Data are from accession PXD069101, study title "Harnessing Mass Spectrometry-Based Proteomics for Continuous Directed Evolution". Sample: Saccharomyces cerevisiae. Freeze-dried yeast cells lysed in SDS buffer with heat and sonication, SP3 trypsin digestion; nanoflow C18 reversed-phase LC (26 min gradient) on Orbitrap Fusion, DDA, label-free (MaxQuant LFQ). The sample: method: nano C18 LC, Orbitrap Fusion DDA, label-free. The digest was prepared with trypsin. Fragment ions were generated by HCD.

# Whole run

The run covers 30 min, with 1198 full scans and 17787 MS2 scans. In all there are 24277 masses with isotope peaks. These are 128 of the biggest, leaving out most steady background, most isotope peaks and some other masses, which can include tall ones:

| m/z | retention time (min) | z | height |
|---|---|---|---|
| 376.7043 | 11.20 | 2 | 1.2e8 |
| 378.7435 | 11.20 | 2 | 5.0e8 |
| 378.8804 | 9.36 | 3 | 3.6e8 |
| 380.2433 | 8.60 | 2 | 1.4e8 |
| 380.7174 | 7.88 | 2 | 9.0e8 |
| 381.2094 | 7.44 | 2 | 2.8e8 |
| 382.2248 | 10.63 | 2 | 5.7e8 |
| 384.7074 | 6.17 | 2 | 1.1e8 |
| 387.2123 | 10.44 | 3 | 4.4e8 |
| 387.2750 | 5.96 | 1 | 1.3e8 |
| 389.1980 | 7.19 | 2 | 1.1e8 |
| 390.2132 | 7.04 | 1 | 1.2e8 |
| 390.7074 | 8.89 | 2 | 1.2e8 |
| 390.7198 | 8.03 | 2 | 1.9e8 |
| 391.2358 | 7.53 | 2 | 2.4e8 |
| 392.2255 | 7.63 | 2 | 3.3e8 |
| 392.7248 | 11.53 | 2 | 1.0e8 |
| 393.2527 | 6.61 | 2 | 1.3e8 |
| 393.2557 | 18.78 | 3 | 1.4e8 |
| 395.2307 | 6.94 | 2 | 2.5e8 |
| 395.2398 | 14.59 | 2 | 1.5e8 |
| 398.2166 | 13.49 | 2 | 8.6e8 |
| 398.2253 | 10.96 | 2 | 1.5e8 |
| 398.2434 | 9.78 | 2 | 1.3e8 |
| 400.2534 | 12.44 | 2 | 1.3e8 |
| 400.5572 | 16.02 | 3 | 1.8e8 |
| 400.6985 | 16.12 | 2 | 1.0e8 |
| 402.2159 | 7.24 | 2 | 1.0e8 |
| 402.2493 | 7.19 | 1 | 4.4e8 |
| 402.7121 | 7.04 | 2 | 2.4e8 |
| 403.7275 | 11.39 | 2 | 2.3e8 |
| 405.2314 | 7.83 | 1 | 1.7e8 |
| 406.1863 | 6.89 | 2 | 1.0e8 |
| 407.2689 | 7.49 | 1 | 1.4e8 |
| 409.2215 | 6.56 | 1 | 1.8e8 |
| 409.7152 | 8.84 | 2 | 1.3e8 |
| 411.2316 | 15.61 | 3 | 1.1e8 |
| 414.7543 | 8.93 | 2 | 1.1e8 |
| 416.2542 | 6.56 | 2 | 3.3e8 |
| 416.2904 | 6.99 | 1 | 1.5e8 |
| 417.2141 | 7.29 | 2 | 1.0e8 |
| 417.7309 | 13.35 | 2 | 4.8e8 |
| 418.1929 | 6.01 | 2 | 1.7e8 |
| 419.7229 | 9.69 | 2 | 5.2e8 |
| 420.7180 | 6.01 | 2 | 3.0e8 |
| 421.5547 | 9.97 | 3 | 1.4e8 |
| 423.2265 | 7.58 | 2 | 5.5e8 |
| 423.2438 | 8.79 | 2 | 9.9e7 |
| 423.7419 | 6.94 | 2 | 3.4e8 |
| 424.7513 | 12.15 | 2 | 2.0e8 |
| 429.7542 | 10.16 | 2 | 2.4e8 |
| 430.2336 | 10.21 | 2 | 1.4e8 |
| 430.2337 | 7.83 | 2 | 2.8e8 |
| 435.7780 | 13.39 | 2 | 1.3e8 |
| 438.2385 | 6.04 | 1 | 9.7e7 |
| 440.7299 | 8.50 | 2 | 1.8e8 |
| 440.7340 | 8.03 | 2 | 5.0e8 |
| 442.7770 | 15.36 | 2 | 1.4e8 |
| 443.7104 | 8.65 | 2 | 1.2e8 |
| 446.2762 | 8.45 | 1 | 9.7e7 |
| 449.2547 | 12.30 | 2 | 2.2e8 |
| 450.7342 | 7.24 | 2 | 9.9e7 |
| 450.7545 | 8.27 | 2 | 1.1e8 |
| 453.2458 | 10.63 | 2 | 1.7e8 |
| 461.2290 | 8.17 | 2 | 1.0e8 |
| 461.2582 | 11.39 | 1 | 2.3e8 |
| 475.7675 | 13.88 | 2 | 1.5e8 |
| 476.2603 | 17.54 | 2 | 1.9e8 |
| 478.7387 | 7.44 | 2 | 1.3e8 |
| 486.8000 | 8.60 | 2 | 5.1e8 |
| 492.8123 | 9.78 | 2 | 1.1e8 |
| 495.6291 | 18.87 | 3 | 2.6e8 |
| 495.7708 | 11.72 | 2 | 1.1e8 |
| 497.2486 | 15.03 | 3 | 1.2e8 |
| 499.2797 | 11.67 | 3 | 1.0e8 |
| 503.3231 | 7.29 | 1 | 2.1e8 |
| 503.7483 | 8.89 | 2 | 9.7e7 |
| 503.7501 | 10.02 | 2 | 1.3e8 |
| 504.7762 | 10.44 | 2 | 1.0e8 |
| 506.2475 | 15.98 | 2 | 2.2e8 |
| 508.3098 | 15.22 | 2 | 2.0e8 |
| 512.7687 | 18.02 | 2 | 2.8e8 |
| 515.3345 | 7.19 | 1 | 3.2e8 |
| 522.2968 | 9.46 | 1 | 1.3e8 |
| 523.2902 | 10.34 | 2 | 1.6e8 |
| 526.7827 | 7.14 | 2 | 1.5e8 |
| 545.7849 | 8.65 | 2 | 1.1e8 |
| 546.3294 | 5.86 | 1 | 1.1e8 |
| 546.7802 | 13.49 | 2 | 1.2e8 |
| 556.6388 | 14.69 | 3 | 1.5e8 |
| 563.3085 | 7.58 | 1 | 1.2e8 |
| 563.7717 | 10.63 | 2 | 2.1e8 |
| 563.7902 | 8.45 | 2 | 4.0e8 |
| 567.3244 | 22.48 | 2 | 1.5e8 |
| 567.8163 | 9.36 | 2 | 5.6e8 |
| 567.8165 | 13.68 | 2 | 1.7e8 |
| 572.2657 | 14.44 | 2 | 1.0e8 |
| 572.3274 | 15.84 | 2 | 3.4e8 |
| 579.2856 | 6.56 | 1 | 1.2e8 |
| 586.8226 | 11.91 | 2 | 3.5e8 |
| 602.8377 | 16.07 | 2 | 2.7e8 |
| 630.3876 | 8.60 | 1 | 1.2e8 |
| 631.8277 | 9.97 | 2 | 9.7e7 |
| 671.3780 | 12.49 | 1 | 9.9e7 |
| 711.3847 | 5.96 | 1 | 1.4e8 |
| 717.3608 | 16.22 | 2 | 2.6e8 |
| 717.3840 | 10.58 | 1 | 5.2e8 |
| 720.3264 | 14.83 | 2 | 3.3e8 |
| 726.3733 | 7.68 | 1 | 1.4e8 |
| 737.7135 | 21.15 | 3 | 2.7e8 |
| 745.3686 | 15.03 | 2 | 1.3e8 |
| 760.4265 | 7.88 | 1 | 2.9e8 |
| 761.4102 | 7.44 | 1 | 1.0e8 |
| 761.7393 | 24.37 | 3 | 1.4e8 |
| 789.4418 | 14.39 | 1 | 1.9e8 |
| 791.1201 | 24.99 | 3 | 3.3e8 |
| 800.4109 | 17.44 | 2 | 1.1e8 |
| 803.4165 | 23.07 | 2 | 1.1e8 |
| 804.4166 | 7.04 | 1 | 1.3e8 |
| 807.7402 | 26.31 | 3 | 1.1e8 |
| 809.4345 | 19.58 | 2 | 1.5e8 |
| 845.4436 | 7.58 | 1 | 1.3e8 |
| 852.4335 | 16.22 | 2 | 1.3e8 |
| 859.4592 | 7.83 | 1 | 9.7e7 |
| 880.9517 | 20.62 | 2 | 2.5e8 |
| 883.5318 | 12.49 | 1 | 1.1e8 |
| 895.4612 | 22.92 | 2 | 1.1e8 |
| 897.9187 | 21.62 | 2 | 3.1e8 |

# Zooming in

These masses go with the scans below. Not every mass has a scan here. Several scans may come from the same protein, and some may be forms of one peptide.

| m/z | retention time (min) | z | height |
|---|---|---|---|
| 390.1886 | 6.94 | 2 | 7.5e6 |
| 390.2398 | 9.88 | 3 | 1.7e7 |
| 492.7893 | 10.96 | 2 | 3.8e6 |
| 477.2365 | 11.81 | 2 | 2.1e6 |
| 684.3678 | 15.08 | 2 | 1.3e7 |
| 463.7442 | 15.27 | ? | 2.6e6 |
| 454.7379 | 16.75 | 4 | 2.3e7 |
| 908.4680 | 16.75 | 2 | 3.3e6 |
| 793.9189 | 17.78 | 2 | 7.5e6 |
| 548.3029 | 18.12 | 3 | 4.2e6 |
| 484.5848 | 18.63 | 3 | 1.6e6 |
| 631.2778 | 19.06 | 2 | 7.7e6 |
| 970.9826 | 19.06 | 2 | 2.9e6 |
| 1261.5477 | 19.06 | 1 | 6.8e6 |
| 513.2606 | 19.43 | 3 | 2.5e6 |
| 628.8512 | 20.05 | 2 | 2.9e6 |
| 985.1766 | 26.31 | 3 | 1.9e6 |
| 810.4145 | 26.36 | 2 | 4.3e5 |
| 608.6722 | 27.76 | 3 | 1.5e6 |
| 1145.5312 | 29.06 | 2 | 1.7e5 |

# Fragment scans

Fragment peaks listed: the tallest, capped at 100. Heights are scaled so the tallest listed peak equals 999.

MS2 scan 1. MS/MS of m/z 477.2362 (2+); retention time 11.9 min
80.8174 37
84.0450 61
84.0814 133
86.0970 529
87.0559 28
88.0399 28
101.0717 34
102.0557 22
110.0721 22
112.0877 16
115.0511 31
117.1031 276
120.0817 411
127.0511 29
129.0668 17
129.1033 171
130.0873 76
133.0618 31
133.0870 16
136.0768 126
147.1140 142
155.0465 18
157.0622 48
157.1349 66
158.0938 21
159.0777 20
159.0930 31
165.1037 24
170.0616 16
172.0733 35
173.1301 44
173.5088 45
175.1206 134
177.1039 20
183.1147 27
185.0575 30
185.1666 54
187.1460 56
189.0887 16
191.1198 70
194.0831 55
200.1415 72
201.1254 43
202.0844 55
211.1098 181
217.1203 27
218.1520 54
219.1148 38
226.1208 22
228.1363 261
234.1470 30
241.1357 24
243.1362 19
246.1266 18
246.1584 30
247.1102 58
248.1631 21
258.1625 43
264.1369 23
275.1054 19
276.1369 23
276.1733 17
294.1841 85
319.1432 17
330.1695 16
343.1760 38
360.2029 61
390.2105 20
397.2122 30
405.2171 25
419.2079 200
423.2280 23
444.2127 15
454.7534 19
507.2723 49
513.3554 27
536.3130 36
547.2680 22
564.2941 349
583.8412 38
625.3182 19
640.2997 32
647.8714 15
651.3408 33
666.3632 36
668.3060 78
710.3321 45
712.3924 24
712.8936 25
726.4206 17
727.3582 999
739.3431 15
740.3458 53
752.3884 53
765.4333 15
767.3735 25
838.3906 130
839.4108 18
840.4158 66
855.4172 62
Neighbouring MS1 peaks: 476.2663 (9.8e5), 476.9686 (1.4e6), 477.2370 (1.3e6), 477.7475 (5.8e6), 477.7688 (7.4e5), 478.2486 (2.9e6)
Ions assigned: 84.0450 = imm(E-H2O), 84.0814 = imm(K-NH3), 86.0970 = imm(L/I), 87.0559 = imm(N), 88.0399 = imm(D), 102.0557 = imm(E), 120.0817 = imm(F), 129.1033 = y1-H2O, 130.0873 = y1-NH3, 147.1140 = y1, 185.0575 = b2-NH3, 202.0844 = b2, 276.1733 = y2-H2O, 294.1841 = y2, 330.1695 = internal TDL, 405.2171 = y3-H2O, 423.2280 = y3, 444.2127 = internal NTDL, 536.3130 = y4, 651.3408 = y5, 752.3884 = y6
Peptide matches:
  SNTDLEFK (95%)

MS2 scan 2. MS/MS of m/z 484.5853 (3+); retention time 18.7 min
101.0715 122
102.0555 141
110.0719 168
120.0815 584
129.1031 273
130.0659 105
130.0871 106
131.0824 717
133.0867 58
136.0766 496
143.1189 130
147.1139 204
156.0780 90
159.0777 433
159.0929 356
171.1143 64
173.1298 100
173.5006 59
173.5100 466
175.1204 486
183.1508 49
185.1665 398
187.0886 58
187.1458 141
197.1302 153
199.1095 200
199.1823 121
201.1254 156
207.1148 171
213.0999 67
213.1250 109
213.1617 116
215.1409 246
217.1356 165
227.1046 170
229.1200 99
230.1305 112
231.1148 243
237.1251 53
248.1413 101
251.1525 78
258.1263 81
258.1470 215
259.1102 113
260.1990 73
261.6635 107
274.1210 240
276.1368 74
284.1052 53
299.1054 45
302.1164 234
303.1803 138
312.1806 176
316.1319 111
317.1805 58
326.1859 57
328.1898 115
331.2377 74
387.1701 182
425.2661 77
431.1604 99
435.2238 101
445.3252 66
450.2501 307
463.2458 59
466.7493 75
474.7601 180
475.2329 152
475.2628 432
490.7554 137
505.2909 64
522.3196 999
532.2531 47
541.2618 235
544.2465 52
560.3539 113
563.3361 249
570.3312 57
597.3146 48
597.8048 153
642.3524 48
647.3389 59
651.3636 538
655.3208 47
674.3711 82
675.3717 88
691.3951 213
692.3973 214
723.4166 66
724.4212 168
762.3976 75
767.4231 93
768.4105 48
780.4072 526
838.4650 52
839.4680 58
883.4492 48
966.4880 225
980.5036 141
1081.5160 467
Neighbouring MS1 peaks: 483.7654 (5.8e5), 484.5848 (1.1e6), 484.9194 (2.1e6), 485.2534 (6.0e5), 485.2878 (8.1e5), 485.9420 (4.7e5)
Ions assigned: 102.0555 = imm(E), 110.0719 = imm(H), 131.0824 = a2, 159.0777 = b2, 159.0929 = imm(W), 175.1204 = y1, 258.1470 = b3, 261.6635 = y4^2, 312.1806 = y2, 317.1805 = y5-H2O^2, 326.1859 = y5^2, 328.1898 = internal VID, 425.2661 = y3, 431.1604 = internal DWE, 475.2329 = y7-NH3^2, 505.2909 = y4-NH3, 522.3196 = y4, 532.2531 = y8-H2O^2, 541.2618 = y8^2, 544.2465 = internal IDWE, 597.8048 = y9^2, 647.3389 = y10^2, 651.3636 = y5, 762.3976 = y6-H2O, 780.4072 = y6, 966.4880 = y7, 1081.5160 = y8
Peptide matches:
  SAVIDWEEPIHR (99%)

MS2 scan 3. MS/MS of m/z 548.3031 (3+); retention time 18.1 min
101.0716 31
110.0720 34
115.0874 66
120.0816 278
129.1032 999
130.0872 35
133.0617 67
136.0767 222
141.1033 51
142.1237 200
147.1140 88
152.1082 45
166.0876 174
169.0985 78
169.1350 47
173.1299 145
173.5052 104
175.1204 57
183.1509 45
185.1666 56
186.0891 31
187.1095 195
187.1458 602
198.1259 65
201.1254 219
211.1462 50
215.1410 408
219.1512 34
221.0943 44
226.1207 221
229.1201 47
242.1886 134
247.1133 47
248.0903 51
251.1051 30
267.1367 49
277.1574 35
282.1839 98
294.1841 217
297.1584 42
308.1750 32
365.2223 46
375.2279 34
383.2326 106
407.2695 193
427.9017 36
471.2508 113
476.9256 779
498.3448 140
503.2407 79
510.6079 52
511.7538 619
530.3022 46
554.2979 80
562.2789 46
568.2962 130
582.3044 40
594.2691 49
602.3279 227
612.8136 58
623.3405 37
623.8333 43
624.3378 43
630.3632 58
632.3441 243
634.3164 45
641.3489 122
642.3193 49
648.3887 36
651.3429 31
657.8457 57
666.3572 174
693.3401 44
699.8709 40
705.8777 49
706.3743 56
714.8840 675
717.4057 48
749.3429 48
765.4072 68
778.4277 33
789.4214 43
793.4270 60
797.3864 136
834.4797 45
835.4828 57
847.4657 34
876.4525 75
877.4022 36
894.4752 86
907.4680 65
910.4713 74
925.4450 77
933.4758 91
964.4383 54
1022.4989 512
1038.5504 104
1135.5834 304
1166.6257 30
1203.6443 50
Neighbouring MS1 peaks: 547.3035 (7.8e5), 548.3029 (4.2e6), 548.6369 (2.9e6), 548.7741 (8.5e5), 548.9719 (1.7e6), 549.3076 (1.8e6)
Ions assigned: 101.0716 = imm(Q), 120.0816 = imm(F), 166.0876 = y1, 187.1458 = a2, 215.1410 = b2, 277.1574 = y2-NH3, 294.1841 = y2, 297.1584 = internal PQA, 407.2695 = y3, 476.9256 = y12^3, 510.6079 = y13^3, 582.3044 = internal PQAER, 602.3279 = y10^2, 634.3164 = y5-NH3, 651.3429 = y5, 657.8457 = y11-NH3^2, 666.3572 = y11^2, 705.8777 = y12-H2O^2, 706.3743 = y12-NH3^2, 714.8840 = y12^2, 765.4072 = y13^2, 778.4277 = b7-H2O, 847.4657 = y7, 1203.6443 = y10
Peptide matches:
  ITPQAERPVEDLKF (99%)

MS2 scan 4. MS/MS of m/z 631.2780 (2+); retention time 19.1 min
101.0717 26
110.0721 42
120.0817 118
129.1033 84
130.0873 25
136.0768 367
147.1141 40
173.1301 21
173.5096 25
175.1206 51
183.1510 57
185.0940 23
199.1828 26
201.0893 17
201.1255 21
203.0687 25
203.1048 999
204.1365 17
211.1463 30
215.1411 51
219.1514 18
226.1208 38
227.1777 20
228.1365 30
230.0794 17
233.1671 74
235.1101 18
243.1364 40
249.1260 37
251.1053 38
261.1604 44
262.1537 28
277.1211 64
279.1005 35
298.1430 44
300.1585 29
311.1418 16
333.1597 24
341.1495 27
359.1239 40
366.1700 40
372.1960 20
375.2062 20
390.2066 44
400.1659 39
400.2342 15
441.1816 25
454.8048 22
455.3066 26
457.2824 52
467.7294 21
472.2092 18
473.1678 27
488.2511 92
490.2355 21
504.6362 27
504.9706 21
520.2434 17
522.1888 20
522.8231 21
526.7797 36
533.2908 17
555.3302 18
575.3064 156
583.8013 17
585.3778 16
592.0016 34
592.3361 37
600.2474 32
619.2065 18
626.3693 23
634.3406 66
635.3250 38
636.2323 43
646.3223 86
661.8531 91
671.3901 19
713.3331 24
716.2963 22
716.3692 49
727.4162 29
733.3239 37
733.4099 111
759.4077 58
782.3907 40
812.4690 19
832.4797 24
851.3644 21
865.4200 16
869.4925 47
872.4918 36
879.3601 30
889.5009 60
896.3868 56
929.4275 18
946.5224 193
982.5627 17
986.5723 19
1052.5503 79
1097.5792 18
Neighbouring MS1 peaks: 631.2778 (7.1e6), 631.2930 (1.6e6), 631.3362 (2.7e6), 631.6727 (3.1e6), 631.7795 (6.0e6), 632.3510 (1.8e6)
Ions assigned: 120.0817 = imm(F), 136.0768 = imm(Y), 185.0940 = y2-H2O, 203.1048 = y2, 233.1671 = a2, 261.1604 = b2, 359.1239 = internal NDE, 366.1700 = y3, 375.2062 = b3, 441.1816 = internal NYY, 472.2092 = internal LNDE, 473.1678 = internal NDEN, 490.2355 = b4, 522.1888 = internal DENY, 716.2963 = b6-NH3, 733.3239 = b6, 879.3601 = b7-NH3, 896.3868 = b7
Peptide matches:
  FLNDENYYPS (99%)

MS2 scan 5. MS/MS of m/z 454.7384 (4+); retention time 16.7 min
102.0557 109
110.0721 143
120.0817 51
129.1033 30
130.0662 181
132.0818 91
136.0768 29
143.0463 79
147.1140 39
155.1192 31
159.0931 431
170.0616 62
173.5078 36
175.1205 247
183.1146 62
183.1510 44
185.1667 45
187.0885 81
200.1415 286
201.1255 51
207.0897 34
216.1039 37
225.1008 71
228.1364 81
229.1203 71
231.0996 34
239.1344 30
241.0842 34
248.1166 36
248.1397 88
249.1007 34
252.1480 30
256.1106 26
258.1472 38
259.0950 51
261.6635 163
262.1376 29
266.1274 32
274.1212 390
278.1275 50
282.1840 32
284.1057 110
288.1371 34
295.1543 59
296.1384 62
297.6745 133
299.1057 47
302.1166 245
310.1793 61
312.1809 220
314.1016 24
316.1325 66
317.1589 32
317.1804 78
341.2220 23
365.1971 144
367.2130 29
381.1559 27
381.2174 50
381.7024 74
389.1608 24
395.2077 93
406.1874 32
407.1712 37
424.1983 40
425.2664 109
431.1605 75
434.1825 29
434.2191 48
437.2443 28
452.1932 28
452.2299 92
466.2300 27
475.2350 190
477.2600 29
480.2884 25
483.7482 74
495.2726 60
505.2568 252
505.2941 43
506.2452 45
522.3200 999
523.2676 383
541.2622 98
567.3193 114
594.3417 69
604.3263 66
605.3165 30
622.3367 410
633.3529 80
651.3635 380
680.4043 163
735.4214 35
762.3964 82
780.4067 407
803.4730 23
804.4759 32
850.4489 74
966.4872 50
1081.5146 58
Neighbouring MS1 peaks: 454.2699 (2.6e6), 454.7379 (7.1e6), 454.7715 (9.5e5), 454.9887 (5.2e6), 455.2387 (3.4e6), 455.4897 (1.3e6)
Relative to scan 2, this peptide measures about 364.19 Da heavier. Shared peaks include scan 2's y3, y4, y4^2, y5, y6, y7, y8 and y8^2. Shifted by that mass: that scan's b2 to 523.2676 (b5 here), b3 to 622.3367 (b6 here).
Ions assigned: 102.0557 = imm(E), 110.0721 = imm(H), 159.0931 = imm(W), 175.1205 = y1, 200.1415 = a2, 201.1255 = internal ID-CO, 207.0897 = internal HS-H2O, 225.1008 = internal HS, 228.1364 = b2, 229.1203 = internal ID, 231.0996 = internal EE-CO, 241.0842 = internal EE-H2O, 258.1472 = internal SAV, 259.0950 = internal EE, 261.6635 = y4^2, 262.1376 = b5^2, 266.1274 = internal QH, 274.1212 = internal DW-CO, 278.1275 = internal HSA-H2O, 288.1371 = internal WE-CO, 295.1543 = y2-NH3, 296.1384 = internal HSA, 302.1166 = internal DW, 312.1809 = y2, 316.1325 = internal WE, 317.1804 = y5-H2O^2, 365.1971 = b3, 381.7024 = y6-H2O^2, 395.2077 = internal HSAV, 424.1983 = internal QHSA, 425.2664 = y3, 431.1605 = internal DWE, 434.2191 = b4-H2O, 452.2299 = b4, 475.2350 = y7-NH3^2, 483.7482 = y7^2, 495.2726 = a5, 505.2568 = b5-H2O, 505.2941 = y4-NH3, 506.2452 = b5-NH3, 522.3200 = y4, 523.2676 = b5, 541.2622 = y8^2, 594.3417 = a6, 604.3263 = b6-H2O, 622.3367 = b6, 633.3529 = y5-H2O, 651.3635 = y5, 735.4214 = b7, 762.3964 = y6-H2O, 780.4067 = y6, 850.4489 = b8, 966.4872 = y7, 1081.5146 = y8
Peptide matches:
  VQHSAVIDWEEPIHR (99%)

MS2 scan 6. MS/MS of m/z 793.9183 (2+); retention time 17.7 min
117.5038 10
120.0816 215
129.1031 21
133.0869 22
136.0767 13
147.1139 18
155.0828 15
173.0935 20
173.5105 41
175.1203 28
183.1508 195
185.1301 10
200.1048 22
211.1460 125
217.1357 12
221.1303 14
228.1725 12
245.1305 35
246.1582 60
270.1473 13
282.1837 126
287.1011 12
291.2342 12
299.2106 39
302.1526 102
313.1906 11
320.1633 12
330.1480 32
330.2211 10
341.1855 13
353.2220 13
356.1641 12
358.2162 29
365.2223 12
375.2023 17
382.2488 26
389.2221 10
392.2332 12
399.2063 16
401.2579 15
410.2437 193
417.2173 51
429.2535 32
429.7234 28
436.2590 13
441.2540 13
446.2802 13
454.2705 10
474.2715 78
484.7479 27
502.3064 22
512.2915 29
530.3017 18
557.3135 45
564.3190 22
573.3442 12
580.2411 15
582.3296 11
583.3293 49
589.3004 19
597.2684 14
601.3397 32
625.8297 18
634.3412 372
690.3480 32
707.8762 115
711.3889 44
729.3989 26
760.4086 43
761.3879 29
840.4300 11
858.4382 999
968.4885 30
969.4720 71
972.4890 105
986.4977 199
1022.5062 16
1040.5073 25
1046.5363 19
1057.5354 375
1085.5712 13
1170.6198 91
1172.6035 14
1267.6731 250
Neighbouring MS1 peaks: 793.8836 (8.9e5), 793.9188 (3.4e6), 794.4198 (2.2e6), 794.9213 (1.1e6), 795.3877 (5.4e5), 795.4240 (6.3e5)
Ions assigned: -
Peptide matches: none found

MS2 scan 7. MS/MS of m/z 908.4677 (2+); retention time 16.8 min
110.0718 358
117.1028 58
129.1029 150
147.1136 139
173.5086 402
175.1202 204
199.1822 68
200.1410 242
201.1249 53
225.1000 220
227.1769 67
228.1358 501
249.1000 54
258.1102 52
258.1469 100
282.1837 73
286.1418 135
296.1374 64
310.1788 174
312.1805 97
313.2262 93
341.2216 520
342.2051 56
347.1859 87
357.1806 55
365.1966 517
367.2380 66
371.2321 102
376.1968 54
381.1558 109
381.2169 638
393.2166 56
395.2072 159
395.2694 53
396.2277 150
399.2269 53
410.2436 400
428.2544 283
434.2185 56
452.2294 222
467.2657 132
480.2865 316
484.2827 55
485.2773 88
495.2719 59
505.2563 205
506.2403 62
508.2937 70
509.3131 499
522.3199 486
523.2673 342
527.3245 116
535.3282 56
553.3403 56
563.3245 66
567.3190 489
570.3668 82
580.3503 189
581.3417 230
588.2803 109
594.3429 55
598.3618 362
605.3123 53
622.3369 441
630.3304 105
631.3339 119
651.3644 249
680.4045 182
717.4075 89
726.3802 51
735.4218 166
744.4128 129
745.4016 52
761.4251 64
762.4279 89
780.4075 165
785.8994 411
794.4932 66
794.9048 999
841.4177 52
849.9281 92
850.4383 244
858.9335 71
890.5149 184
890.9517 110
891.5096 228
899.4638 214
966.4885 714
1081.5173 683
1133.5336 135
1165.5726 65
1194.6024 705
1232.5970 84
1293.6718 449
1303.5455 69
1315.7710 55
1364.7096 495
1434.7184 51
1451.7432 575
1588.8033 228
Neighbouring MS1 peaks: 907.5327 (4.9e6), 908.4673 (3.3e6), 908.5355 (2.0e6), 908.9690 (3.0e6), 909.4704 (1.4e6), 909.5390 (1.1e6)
Same neutral mass as scan 5, in a different charge state and at about the same time. Recurring here: scan 5's b7, y1, y2, y4, y5, y6, y7 and y8.
Ions assigned: 110.0718 = imm(H), 175.1202 = y1, 200.1410 = a2, 225.1000 = internal HS, 228.1358 = b2, 258.1469 = internal SAV, 296.1374 = internal HSA, 312.1805 = y2, 347.1859 = b3-H2O, 365.1966 = b3, 371.2321 = internal SAVI, 395.2072 = internal HSAV, 399.2269 = internal AVID, 434.2185 = b4-H2O, 452.2294 = b4, 495.2719 = a5, 505.2563 = b5-H2O, 506.2403 = b5-NH3, 522.3199 = y4, 523.2673 = b5, 594.3429 = a6, 605.3123 = b6-NH3, 622.3369 = b6, 651.3644 = y5, 717.4075 = b7-H2O, 726.3802 = y12^2, 735.4218 = b7, 780.4075 = y6, 785.8994 = y13-H2O^2, 794.9048 = y13^2, 849.9281 = y14-H2O^2, 858.9335 = y14^2, 899.4638 = precursor-H2O^2, 966.4885 = y7, 1081.5173 = y8, 1165.5726 = b10, 1194.6024 = y9, 1293.6718 = y10, 1364.7096 = y11, 1434.7184 = y12-NH3, 1451.7432 = y12, 1588.8033 = y13
Peptide matches:
  VQHSAVIDWEEPIHR (99%)

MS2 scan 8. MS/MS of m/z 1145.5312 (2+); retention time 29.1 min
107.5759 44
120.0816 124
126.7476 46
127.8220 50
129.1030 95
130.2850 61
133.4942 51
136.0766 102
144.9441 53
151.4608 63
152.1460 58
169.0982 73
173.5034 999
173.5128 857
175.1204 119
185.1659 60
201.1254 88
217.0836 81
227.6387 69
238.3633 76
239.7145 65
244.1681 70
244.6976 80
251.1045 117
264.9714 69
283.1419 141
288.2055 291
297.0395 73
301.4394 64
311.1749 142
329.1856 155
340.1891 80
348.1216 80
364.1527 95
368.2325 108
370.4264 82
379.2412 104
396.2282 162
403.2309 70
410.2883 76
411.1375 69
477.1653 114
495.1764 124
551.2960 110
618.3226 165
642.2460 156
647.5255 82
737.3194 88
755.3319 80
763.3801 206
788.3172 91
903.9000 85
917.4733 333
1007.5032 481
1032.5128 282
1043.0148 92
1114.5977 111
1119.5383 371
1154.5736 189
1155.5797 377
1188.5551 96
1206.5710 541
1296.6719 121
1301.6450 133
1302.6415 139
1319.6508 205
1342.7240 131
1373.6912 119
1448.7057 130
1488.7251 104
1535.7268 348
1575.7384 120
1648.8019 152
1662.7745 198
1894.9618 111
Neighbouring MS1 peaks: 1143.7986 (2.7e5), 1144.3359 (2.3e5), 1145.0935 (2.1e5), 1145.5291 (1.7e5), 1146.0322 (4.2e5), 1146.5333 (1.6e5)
Ions assigned: 120.0816 = imm(F), 136.0766 = imm(Y), 175.1204 = y1, 251.1045 = a2, 288.2055 = y2, 311.1749 = internal ISQ-H2O, 329.1856 = internal ISQ, 348.1216 = b3-H2O, 364.1527 = internal SEF, 403.2309 = y3, 477.1653 = b4-H2O, 495.1764 = b4, 618.3226 = y5, 642.2460 = b5, 737.3194 = b6-H2O, 755.3319 = b6, 917.4733 = y8, 1032.5128 = y9, 1119.5383 = y10, 1188.5551 = y11-H2O, 1206.5710 = y11, 1301.6450 = y12-H2O, 1302.6415 = y12-NH3, 1319.6508 = y12, 1448.7057 = y13, 1535.7268 = y14, 1648.8019 = y15
Peptide matches:
  DYSEFLSELSSN[+0.9840]GEISQDLR (99%)

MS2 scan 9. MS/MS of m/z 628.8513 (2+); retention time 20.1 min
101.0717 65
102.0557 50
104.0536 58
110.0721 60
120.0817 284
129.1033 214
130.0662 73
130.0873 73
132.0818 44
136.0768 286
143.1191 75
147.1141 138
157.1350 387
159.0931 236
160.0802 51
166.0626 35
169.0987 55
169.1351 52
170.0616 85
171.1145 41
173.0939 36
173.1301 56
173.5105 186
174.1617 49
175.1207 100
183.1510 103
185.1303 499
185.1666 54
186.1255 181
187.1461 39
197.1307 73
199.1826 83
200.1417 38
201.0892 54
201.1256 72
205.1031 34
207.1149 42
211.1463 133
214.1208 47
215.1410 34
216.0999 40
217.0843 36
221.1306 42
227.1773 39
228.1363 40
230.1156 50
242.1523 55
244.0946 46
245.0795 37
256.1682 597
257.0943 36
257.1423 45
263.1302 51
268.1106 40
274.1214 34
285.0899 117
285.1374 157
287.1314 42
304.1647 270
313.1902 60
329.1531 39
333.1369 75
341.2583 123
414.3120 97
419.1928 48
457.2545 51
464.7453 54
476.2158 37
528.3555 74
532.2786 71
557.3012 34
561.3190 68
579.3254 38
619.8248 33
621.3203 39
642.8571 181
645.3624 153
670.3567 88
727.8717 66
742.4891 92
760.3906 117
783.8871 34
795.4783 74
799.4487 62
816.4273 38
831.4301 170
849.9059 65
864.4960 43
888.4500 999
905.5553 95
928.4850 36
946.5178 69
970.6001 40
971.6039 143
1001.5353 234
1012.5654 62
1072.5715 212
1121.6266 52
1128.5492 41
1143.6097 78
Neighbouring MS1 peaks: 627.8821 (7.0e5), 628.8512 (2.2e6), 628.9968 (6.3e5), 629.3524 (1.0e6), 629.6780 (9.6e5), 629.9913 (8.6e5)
Ions assigned: 102.0557 = imm(E), 157.1350 = a2, 175.1207 = y1, 185.1303 = b2, 242.1523 = internal AIG, 244.0946 = internal GAD, 256.1682 = b3, 304.1647 = y2, 313.1902 = internal AAIG, 419.1928 = y3, 532.2786 = y4, 645.3624 = y5, 760.3906 = y6, 831.4301 = y7, 888.4500 = y8, 1001.5353 = y9, 1072.5715 = y10, 1143.6097 = y11
Peptide matches:
  IAAIGADLIDER (99%)

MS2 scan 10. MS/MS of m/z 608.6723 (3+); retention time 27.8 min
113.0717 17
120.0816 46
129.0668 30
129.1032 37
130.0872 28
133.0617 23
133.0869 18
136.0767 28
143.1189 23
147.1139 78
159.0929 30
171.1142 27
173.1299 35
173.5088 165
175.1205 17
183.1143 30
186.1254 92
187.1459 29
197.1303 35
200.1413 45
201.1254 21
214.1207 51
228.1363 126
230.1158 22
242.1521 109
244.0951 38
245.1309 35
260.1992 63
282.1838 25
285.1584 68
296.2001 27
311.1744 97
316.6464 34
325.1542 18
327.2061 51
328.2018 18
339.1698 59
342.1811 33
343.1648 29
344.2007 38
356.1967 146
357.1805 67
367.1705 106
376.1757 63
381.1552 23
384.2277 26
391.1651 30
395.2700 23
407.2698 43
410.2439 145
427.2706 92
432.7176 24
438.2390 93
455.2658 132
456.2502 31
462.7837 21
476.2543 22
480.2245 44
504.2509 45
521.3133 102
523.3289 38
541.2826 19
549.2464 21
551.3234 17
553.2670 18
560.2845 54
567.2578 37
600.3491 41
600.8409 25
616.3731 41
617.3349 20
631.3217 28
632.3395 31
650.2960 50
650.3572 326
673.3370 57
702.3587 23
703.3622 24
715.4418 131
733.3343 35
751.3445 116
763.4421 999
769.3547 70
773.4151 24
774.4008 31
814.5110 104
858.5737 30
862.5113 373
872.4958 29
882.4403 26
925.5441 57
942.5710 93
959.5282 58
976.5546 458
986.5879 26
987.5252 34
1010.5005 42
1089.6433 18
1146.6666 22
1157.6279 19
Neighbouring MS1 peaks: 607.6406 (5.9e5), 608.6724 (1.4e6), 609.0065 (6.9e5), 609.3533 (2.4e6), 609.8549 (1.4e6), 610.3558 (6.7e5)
Ions assigned: 129.1032 = y1-H2O, 130.0872 = y1-NH3, 147.1139 = y1, 187.1459 = y3^2, 260.1992 = y2, 376.1757 = b8-H2O^2, 381.1552 = b4, 432.7176 = b9-H2O^2, 462.7837 = y8-H2O^2, 480.2245 = b5, 549.2464 = b6-H2O, 567.2578 = b6, 616.3731 = y5, 650.2960 = b7-H2O, 715.4418 = y6, 751.3445 = b8-H2O, 769.3547 = b8, 774.4008 = b15-NH3^2, 814.5110 = y7, 882.4403 = b9, 925.5441 = y8-NH3, 942.5710 = y8, 1010.5005 = b10
Peptide matches:
  HAGDVSTTLQVVNELLK (99%)

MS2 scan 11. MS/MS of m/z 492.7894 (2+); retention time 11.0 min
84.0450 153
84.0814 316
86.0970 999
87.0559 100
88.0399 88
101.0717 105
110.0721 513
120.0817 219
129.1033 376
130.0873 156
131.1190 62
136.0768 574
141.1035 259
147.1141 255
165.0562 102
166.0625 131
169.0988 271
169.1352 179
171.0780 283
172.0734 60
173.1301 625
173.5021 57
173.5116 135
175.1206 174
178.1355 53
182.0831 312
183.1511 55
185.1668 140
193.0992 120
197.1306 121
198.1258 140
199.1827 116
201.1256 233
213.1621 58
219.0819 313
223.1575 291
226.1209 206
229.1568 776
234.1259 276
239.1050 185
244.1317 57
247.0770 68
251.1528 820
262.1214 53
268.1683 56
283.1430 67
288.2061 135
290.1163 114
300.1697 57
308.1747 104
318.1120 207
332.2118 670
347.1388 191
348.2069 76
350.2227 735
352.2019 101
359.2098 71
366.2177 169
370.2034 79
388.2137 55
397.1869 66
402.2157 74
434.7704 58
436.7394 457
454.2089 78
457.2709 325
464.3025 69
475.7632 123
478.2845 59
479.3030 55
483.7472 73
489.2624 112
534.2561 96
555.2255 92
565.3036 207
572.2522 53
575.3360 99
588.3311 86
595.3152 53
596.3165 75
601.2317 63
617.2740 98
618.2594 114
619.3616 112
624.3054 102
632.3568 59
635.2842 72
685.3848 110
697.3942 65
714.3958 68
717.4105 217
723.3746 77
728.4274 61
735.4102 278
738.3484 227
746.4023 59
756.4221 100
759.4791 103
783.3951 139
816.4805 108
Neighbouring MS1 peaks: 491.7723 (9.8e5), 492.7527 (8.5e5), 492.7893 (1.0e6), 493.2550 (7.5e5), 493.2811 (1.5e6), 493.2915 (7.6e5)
Ions assigned: 86.0970 = imm(L/I), 110.0721 = imm(H), 141.1035 = a2, 169.0988 = b2, 229.1568 = y2, 268.1683 = b3, 348.2069 = y3-H2O, 352.2019 = internal THI, 359.2098 = y6^2, 366.2177 = y3, 388.2137 = internal HIH, 457.2709 = y8^2, 479.3030 = y4, 489.2624 = internal THIH, 619.3616 = b6, 685.3848 = internal PVTHIH, 717.4105 = y6, 728.4274 = a7, 756.4221 = b7, 816.4805 = y7
Peptide matches:
  APVTHIHPL (98%)

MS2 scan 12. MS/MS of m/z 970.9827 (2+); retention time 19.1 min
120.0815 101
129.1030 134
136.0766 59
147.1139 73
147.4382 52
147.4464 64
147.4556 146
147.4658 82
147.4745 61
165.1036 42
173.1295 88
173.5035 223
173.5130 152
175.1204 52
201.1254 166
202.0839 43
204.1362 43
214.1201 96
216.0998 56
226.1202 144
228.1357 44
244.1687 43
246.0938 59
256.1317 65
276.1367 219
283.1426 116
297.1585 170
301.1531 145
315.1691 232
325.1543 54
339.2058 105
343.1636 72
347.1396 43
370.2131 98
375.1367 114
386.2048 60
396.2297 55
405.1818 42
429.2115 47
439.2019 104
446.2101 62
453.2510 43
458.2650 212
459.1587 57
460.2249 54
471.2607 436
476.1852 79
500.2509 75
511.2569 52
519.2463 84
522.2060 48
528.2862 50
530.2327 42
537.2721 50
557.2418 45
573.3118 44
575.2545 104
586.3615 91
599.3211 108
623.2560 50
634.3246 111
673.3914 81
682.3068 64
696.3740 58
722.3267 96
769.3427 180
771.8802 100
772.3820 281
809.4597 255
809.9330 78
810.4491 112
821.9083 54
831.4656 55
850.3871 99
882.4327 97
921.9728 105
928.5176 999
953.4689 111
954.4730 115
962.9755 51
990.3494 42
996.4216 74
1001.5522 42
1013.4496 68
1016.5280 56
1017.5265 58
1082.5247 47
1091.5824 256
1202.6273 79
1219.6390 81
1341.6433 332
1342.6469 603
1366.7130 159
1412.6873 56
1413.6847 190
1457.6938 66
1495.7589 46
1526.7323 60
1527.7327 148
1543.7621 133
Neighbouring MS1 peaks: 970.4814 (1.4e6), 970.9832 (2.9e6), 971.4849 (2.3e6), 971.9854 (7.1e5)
Ions assigned: 120.0815 = imm(F), 136.0766 = imm(Y), 173.1295 = a2, 201.1254 = b2, 256.1317 = internal PGT, 297.1585 = b3-H2O, 315.1691 = b3, 339.2058 = internal PQI, 343.1636 = internal PGTS, 347.1396 = internal TNM, 375.1367 = internal NME, 405.1818 = internal EFQ, 439.2019 = internal FQY, 446.2101 = b4, 458.2650 = y4, 471.2607 = internal PGTSK, 476.1852 = internal TNME, 522.2060 = internal NMEF, 557.2418 = b5-H2O, 575.2545 = b5, 586.3615 = y5, 673.3914 = y6, 722.3267 = b6, 831.4656 = y8, 850.3871 = b7, 928.5176 = y9, 996.4216 = b8-NH3, 1013.4496 = b8, 1091.5824 = y10, 1202.6273 = y11-NH3, 1219.6390 = y11, 1366.7130 = y12, 1495.7589 = y13
Peptide matches:
  VTNMEFQYPGTSKPQIT (99%)

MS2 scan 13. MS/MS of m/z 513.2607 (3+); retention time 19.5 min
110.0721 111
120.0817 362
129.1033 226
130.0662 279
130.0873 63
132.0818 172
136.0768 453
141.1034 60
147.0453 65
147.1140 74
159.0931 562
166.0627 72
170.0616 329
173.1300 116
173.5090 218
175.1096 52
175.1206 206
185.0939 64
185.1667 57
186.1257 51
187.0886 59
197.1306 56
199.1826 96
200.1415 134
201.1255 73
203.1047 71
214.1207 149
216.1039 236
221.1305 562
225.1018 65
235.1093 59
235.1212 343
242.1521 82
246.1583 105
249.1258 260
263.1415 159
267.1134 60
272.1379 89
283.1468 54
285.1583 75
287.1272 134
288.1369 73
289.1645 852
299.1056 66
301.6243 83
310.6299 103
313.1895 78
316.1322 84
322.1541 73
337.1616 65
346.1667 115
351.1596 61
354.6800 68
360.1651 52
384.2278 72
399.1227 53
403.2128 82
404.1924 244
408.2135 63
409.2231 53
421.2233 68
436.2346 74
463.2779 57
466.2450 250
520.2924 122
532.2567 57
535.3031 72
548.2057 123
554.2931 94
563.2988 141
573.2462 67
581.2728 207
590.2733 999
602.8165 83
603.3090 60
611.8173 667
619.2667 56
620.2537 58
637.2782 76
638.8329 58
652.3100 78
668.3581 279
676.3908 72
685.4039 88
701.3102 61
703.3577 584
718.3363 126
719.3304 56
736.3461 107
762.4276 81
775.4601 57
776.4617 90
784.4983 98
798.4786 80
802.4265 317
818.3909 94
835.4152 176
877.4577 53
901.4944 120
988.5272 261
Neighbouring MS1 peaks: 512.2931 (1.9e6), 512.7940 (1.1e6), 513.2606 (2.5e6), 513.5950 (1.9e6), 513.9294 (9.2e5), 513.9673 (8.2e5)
Ions assigned: 110.0721 = imm(H), 159.0931 = imm(W), 175.1206 = y1, 225.1018 = internal HS, 235.1212 = internal PH, 272.1379 = y2-NH3, 287.1272 = y4-NH3^2, 288.1369 = a2, 289.1645 = y2, 316.1322 = b2, 322.1541 = internal PHS, 404.1924 = y3, 421.2233 = internal PHSV, 520.2924 = internal PHSVV, 554.2931 = y9-H2O^2, 563.2988 = y9^2, 573.2462 = y4-NH3, 590.2733 = y4, 602.8165 = y10-H2O^2, 603.3090 = y10-NH3^2, 619.2667 = b5-H2O, 637.2782 = b5, 703.3577 = y5, 718.3363 = b6-H2O, 736.3461 = b6, 802.4265 = y6, 835.4152 = b7, 901.4944 = y7, 988.5272 = y8
Peptide matches:
  WEPHSVVIWDNR (99%)

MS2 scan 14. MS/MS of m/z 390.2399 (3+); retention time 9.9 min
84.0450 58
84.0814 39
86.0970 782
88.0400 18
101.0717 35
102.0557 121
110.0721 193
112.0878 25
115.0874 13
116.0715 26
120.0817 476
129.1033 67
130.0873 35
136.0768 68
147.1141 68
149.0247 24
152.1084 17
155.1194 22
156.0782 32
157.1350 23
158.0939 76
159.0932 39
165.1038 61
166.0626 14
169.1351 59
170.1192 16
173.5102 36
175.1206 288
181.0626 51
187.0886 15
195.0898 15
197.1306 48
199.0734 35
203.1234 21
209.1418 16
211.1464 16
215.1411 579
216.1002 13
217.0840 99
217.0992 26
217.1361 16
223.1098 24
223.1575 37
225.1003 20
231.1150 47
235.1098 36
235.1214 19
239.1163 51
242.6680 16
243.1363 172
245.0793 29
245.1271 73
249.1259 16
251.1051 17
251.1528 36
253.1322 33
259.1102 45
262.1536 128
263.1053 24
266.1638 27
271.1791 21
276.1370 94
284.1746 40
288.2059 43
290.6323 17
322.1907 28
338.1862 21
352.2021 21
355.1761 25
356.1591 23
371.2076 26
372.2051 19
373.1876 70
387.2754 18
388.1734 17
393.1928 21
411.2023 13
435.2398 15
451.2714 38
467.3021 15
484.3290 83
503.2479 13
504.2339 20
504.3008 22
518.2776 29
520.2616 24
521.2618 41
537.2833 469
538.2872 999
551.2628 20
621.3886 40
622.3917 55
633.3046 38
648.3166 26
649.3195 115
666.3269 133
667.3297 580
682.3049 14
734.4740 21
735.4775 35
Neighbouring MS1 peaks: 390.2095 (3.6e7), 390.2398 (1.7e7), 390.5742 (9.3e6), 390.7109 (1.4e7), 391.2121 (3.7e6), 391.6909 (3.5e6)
Ions assigned: 86.0970 = imm(L/I), 110.0721 = imm(H), 112.0878 = imm(R-NH3), 158.0939 = y1-NH3, 169.1351 = a2, 175.1206 = y1, 197.1306 = b2, 242.6680 = y4^2, 338.1862 = internal VTH, 352.2021 = internal THI, 387.2754 = y3, 435.2398 = b4, 451.2714 = internal VTHI, 467.3021 = y4-NH3, 484.3290 = y4, 621.3886 = y5, 734.4740 = y6
Peptide matches:
  PVTHIHPLVR (60%)
  something unlisted (40%)

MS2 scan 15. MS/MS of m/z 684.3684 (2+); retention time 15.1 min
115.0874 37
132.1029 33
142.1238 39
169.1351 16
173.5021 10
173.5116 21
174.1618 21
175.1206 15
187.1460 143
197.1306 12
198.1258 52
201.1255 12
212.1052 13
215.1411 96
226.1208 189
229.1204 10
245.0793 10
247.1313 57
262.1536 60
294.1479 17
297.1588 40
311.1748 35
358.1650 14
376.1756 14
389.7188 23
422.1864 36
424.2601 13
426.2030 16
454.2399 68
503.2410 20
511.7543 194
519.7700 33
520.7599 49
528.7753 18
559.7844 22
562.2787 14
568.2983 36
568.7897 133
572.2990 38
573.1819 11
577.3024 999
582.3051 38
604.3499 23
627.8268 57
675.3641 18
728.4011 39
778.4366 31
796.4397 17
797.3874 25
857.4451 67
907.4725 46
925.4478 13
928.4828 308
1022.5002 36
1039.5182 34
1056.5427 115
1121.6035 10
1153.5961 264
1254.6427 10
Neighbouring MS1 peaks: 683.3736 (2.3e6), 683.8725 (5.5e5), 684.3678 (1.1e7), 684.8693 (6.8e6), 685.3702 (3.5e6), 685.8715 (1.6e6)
Relative to scan 3, this peptide measures about 275.17 Da lighter. Recurring here: that scan's b2. Shifted by that mass, divided by the ion's charge: scan 3's y3 to 132.1029 (y1 here), y5 to 376.1756 (y3 here), y7 to 572.2990 (y5 here), y10 to 928.4828 (y8 here), y11^2 to 528.7753 (y9^2 here).
Ions assigned: 132.1029 = y1, 187.1460 = a2, 197.1306 = b2-H2O, 198.1258 = internal PQ-CO, 215.1411 = b2, 226.1208 = internal PQ, 229.1204 = y2-H2O, 245.0793 = internal ED, 247.1313 = y2, 297.1588 = internal PQA, 358.1650 = y3-H2O, 376.1756 = y3, 389.7188 = b7-H2O^2, 426.2030 = internal PQAE, 519.7700 = y9-H2O^2, 528.7753 = y9^2, 568.2983 = y10-H2O^2, 568.7897 = y10-NH3^2, 572.2990 = y5, 577.3024 = y10^2, 582.3051 = internal PQAER, 627.8268 = y11^2, 675.3641 = precursor-H2O^2, 728.4011 = y6, 796.4397 = b7, 857.4451 = y7, 928.4828 = y8, 1039.5182 = y9-NH3, 1056.5427 = y9, 1121.6035 = b10, 1153.5961 = y10, 1254.6427 = y11
Peptide matches:
  ITPQAERPVEDL (99%)

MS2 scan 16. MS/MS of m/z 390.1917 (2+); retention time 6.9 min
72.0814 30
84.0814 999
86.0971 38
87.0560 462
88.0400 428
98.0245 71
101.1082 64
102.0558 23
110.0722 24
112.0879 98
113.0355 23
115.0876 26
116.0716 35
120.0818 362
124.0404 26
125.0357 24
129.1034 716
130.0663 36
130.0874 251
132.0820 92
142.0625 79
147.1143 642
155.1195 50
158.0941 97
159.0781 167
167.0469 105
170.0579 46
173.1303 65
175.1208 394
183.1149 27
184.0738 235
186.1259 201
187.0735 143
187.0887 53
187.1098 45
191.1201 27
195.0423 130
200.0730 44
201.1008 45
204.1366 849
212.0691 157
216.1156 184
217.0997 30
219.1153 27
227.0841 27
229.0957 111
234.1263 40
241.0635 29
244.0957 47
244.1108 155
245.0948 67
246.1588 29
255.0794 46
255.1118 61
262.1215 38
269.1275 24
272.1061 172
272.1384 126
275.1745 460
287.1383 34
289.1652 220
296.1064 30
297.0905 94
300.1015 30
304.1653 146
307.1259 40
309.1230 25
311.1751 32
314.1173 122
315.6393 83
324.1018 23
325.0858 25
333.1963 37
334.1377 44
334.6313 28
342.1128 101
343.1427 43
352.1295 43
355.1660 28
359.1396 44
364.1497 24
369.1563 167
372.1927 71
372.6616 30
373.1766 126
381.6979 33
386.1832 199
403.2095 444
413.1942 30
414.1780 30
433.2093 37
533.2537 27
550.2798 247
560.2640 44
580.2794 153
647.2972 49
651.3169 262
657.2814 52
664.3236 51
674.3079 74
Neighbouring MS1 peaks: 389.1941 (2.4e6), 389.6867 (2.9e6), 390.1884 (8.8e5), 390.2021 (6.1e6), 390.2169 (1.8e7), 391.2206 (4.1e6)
Ions assigned: 84.0814 = imm(K-NH3), 87.0560 = a1, 101.1082 = imm(K), 102.0558 = imm(E), 120.0818 = imm(F), 129.1034 = y1-H2O, 130.0874 = y1-NH3, 147.1143 = y1, 187.1098 = y2-NH3, 201.1008 = a2, 204.1366 = y2, 212.0691 = b2-NH3, 229.0957 = b2, 275.1745 = y3, 359.1396 = b3-NH3
Peptide matches:
  NNFEAGK (85%)
  something unlisted (15%)

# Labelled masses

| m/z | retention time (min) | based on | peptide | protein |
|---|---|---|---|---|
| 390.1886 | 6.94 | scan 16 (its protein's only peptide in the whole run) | NNFEAGK | UBP11 (rests on one peptide) |
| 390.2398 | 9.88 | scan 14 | PVTHIHPLVR (uncertain) | JLP1, if the peptide is right |
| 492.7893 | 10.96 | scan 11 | APVTHIHPL | JLP1 |
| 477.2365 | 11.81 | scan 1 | SNTDLEFK | YEF3 |
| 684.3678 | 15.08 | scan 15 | ITPQAERPVEDL | JLP1 |
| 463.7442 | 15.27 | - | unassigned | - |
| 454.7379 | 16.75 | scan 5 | VQHSAVIDWEEPIHR | JLP1 |
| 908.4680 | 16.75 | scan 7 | VQHSAVIDWEEPIHR | JLP1 |
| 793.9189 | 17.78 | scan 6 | unassigned | - |
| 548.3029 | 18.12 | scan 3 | ITPQAERPVEDLKF | JLP1 |
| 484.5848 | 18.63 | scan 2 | SAVIDWEEPIHR | JLP1 |
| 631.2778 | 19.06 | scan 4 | FLNDENYYPS | JLP1 |
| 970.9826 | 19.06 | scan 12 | VTNMEFQYPGTSKPQIT | YEF3 |
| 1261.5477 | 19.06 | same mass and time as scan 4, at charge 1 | FLNDENYYPS | JLP1 |
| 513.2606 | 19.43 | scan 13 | WEPHSVVIWDNR | JLP1 |
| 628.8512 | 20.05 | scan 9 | IAAIGADLIDER | YEF3 |
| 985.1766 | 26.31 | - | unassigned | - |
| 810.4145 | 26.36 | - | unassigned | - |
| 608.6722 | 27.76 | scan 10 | HAGDVSTTLQVVNELLK | YEF3 |
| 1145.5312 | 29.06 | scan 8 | DYSEFLSELSSN[+0.9840]GEISQDLR | ADE17 |

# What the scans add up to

- Scans 1, 9, 10 and 12: 4 peptides of Elongation factor 3A (YEF3, P16521). These scans cover residues 334-350, 365-376, 642-649 and 669-685 of its 1044 residues.
- Scans 2, 3, 4, 5, 7, 11, 13 and 15: 7 peptides of Alpha-ketoglutarate-dependent sulfonate dioxygenase (JLP1, Q12358). These scans cover residues 291-299, 352-363, 365-379 and 384-406 of its 412 residues. Scan 14 may belong here too.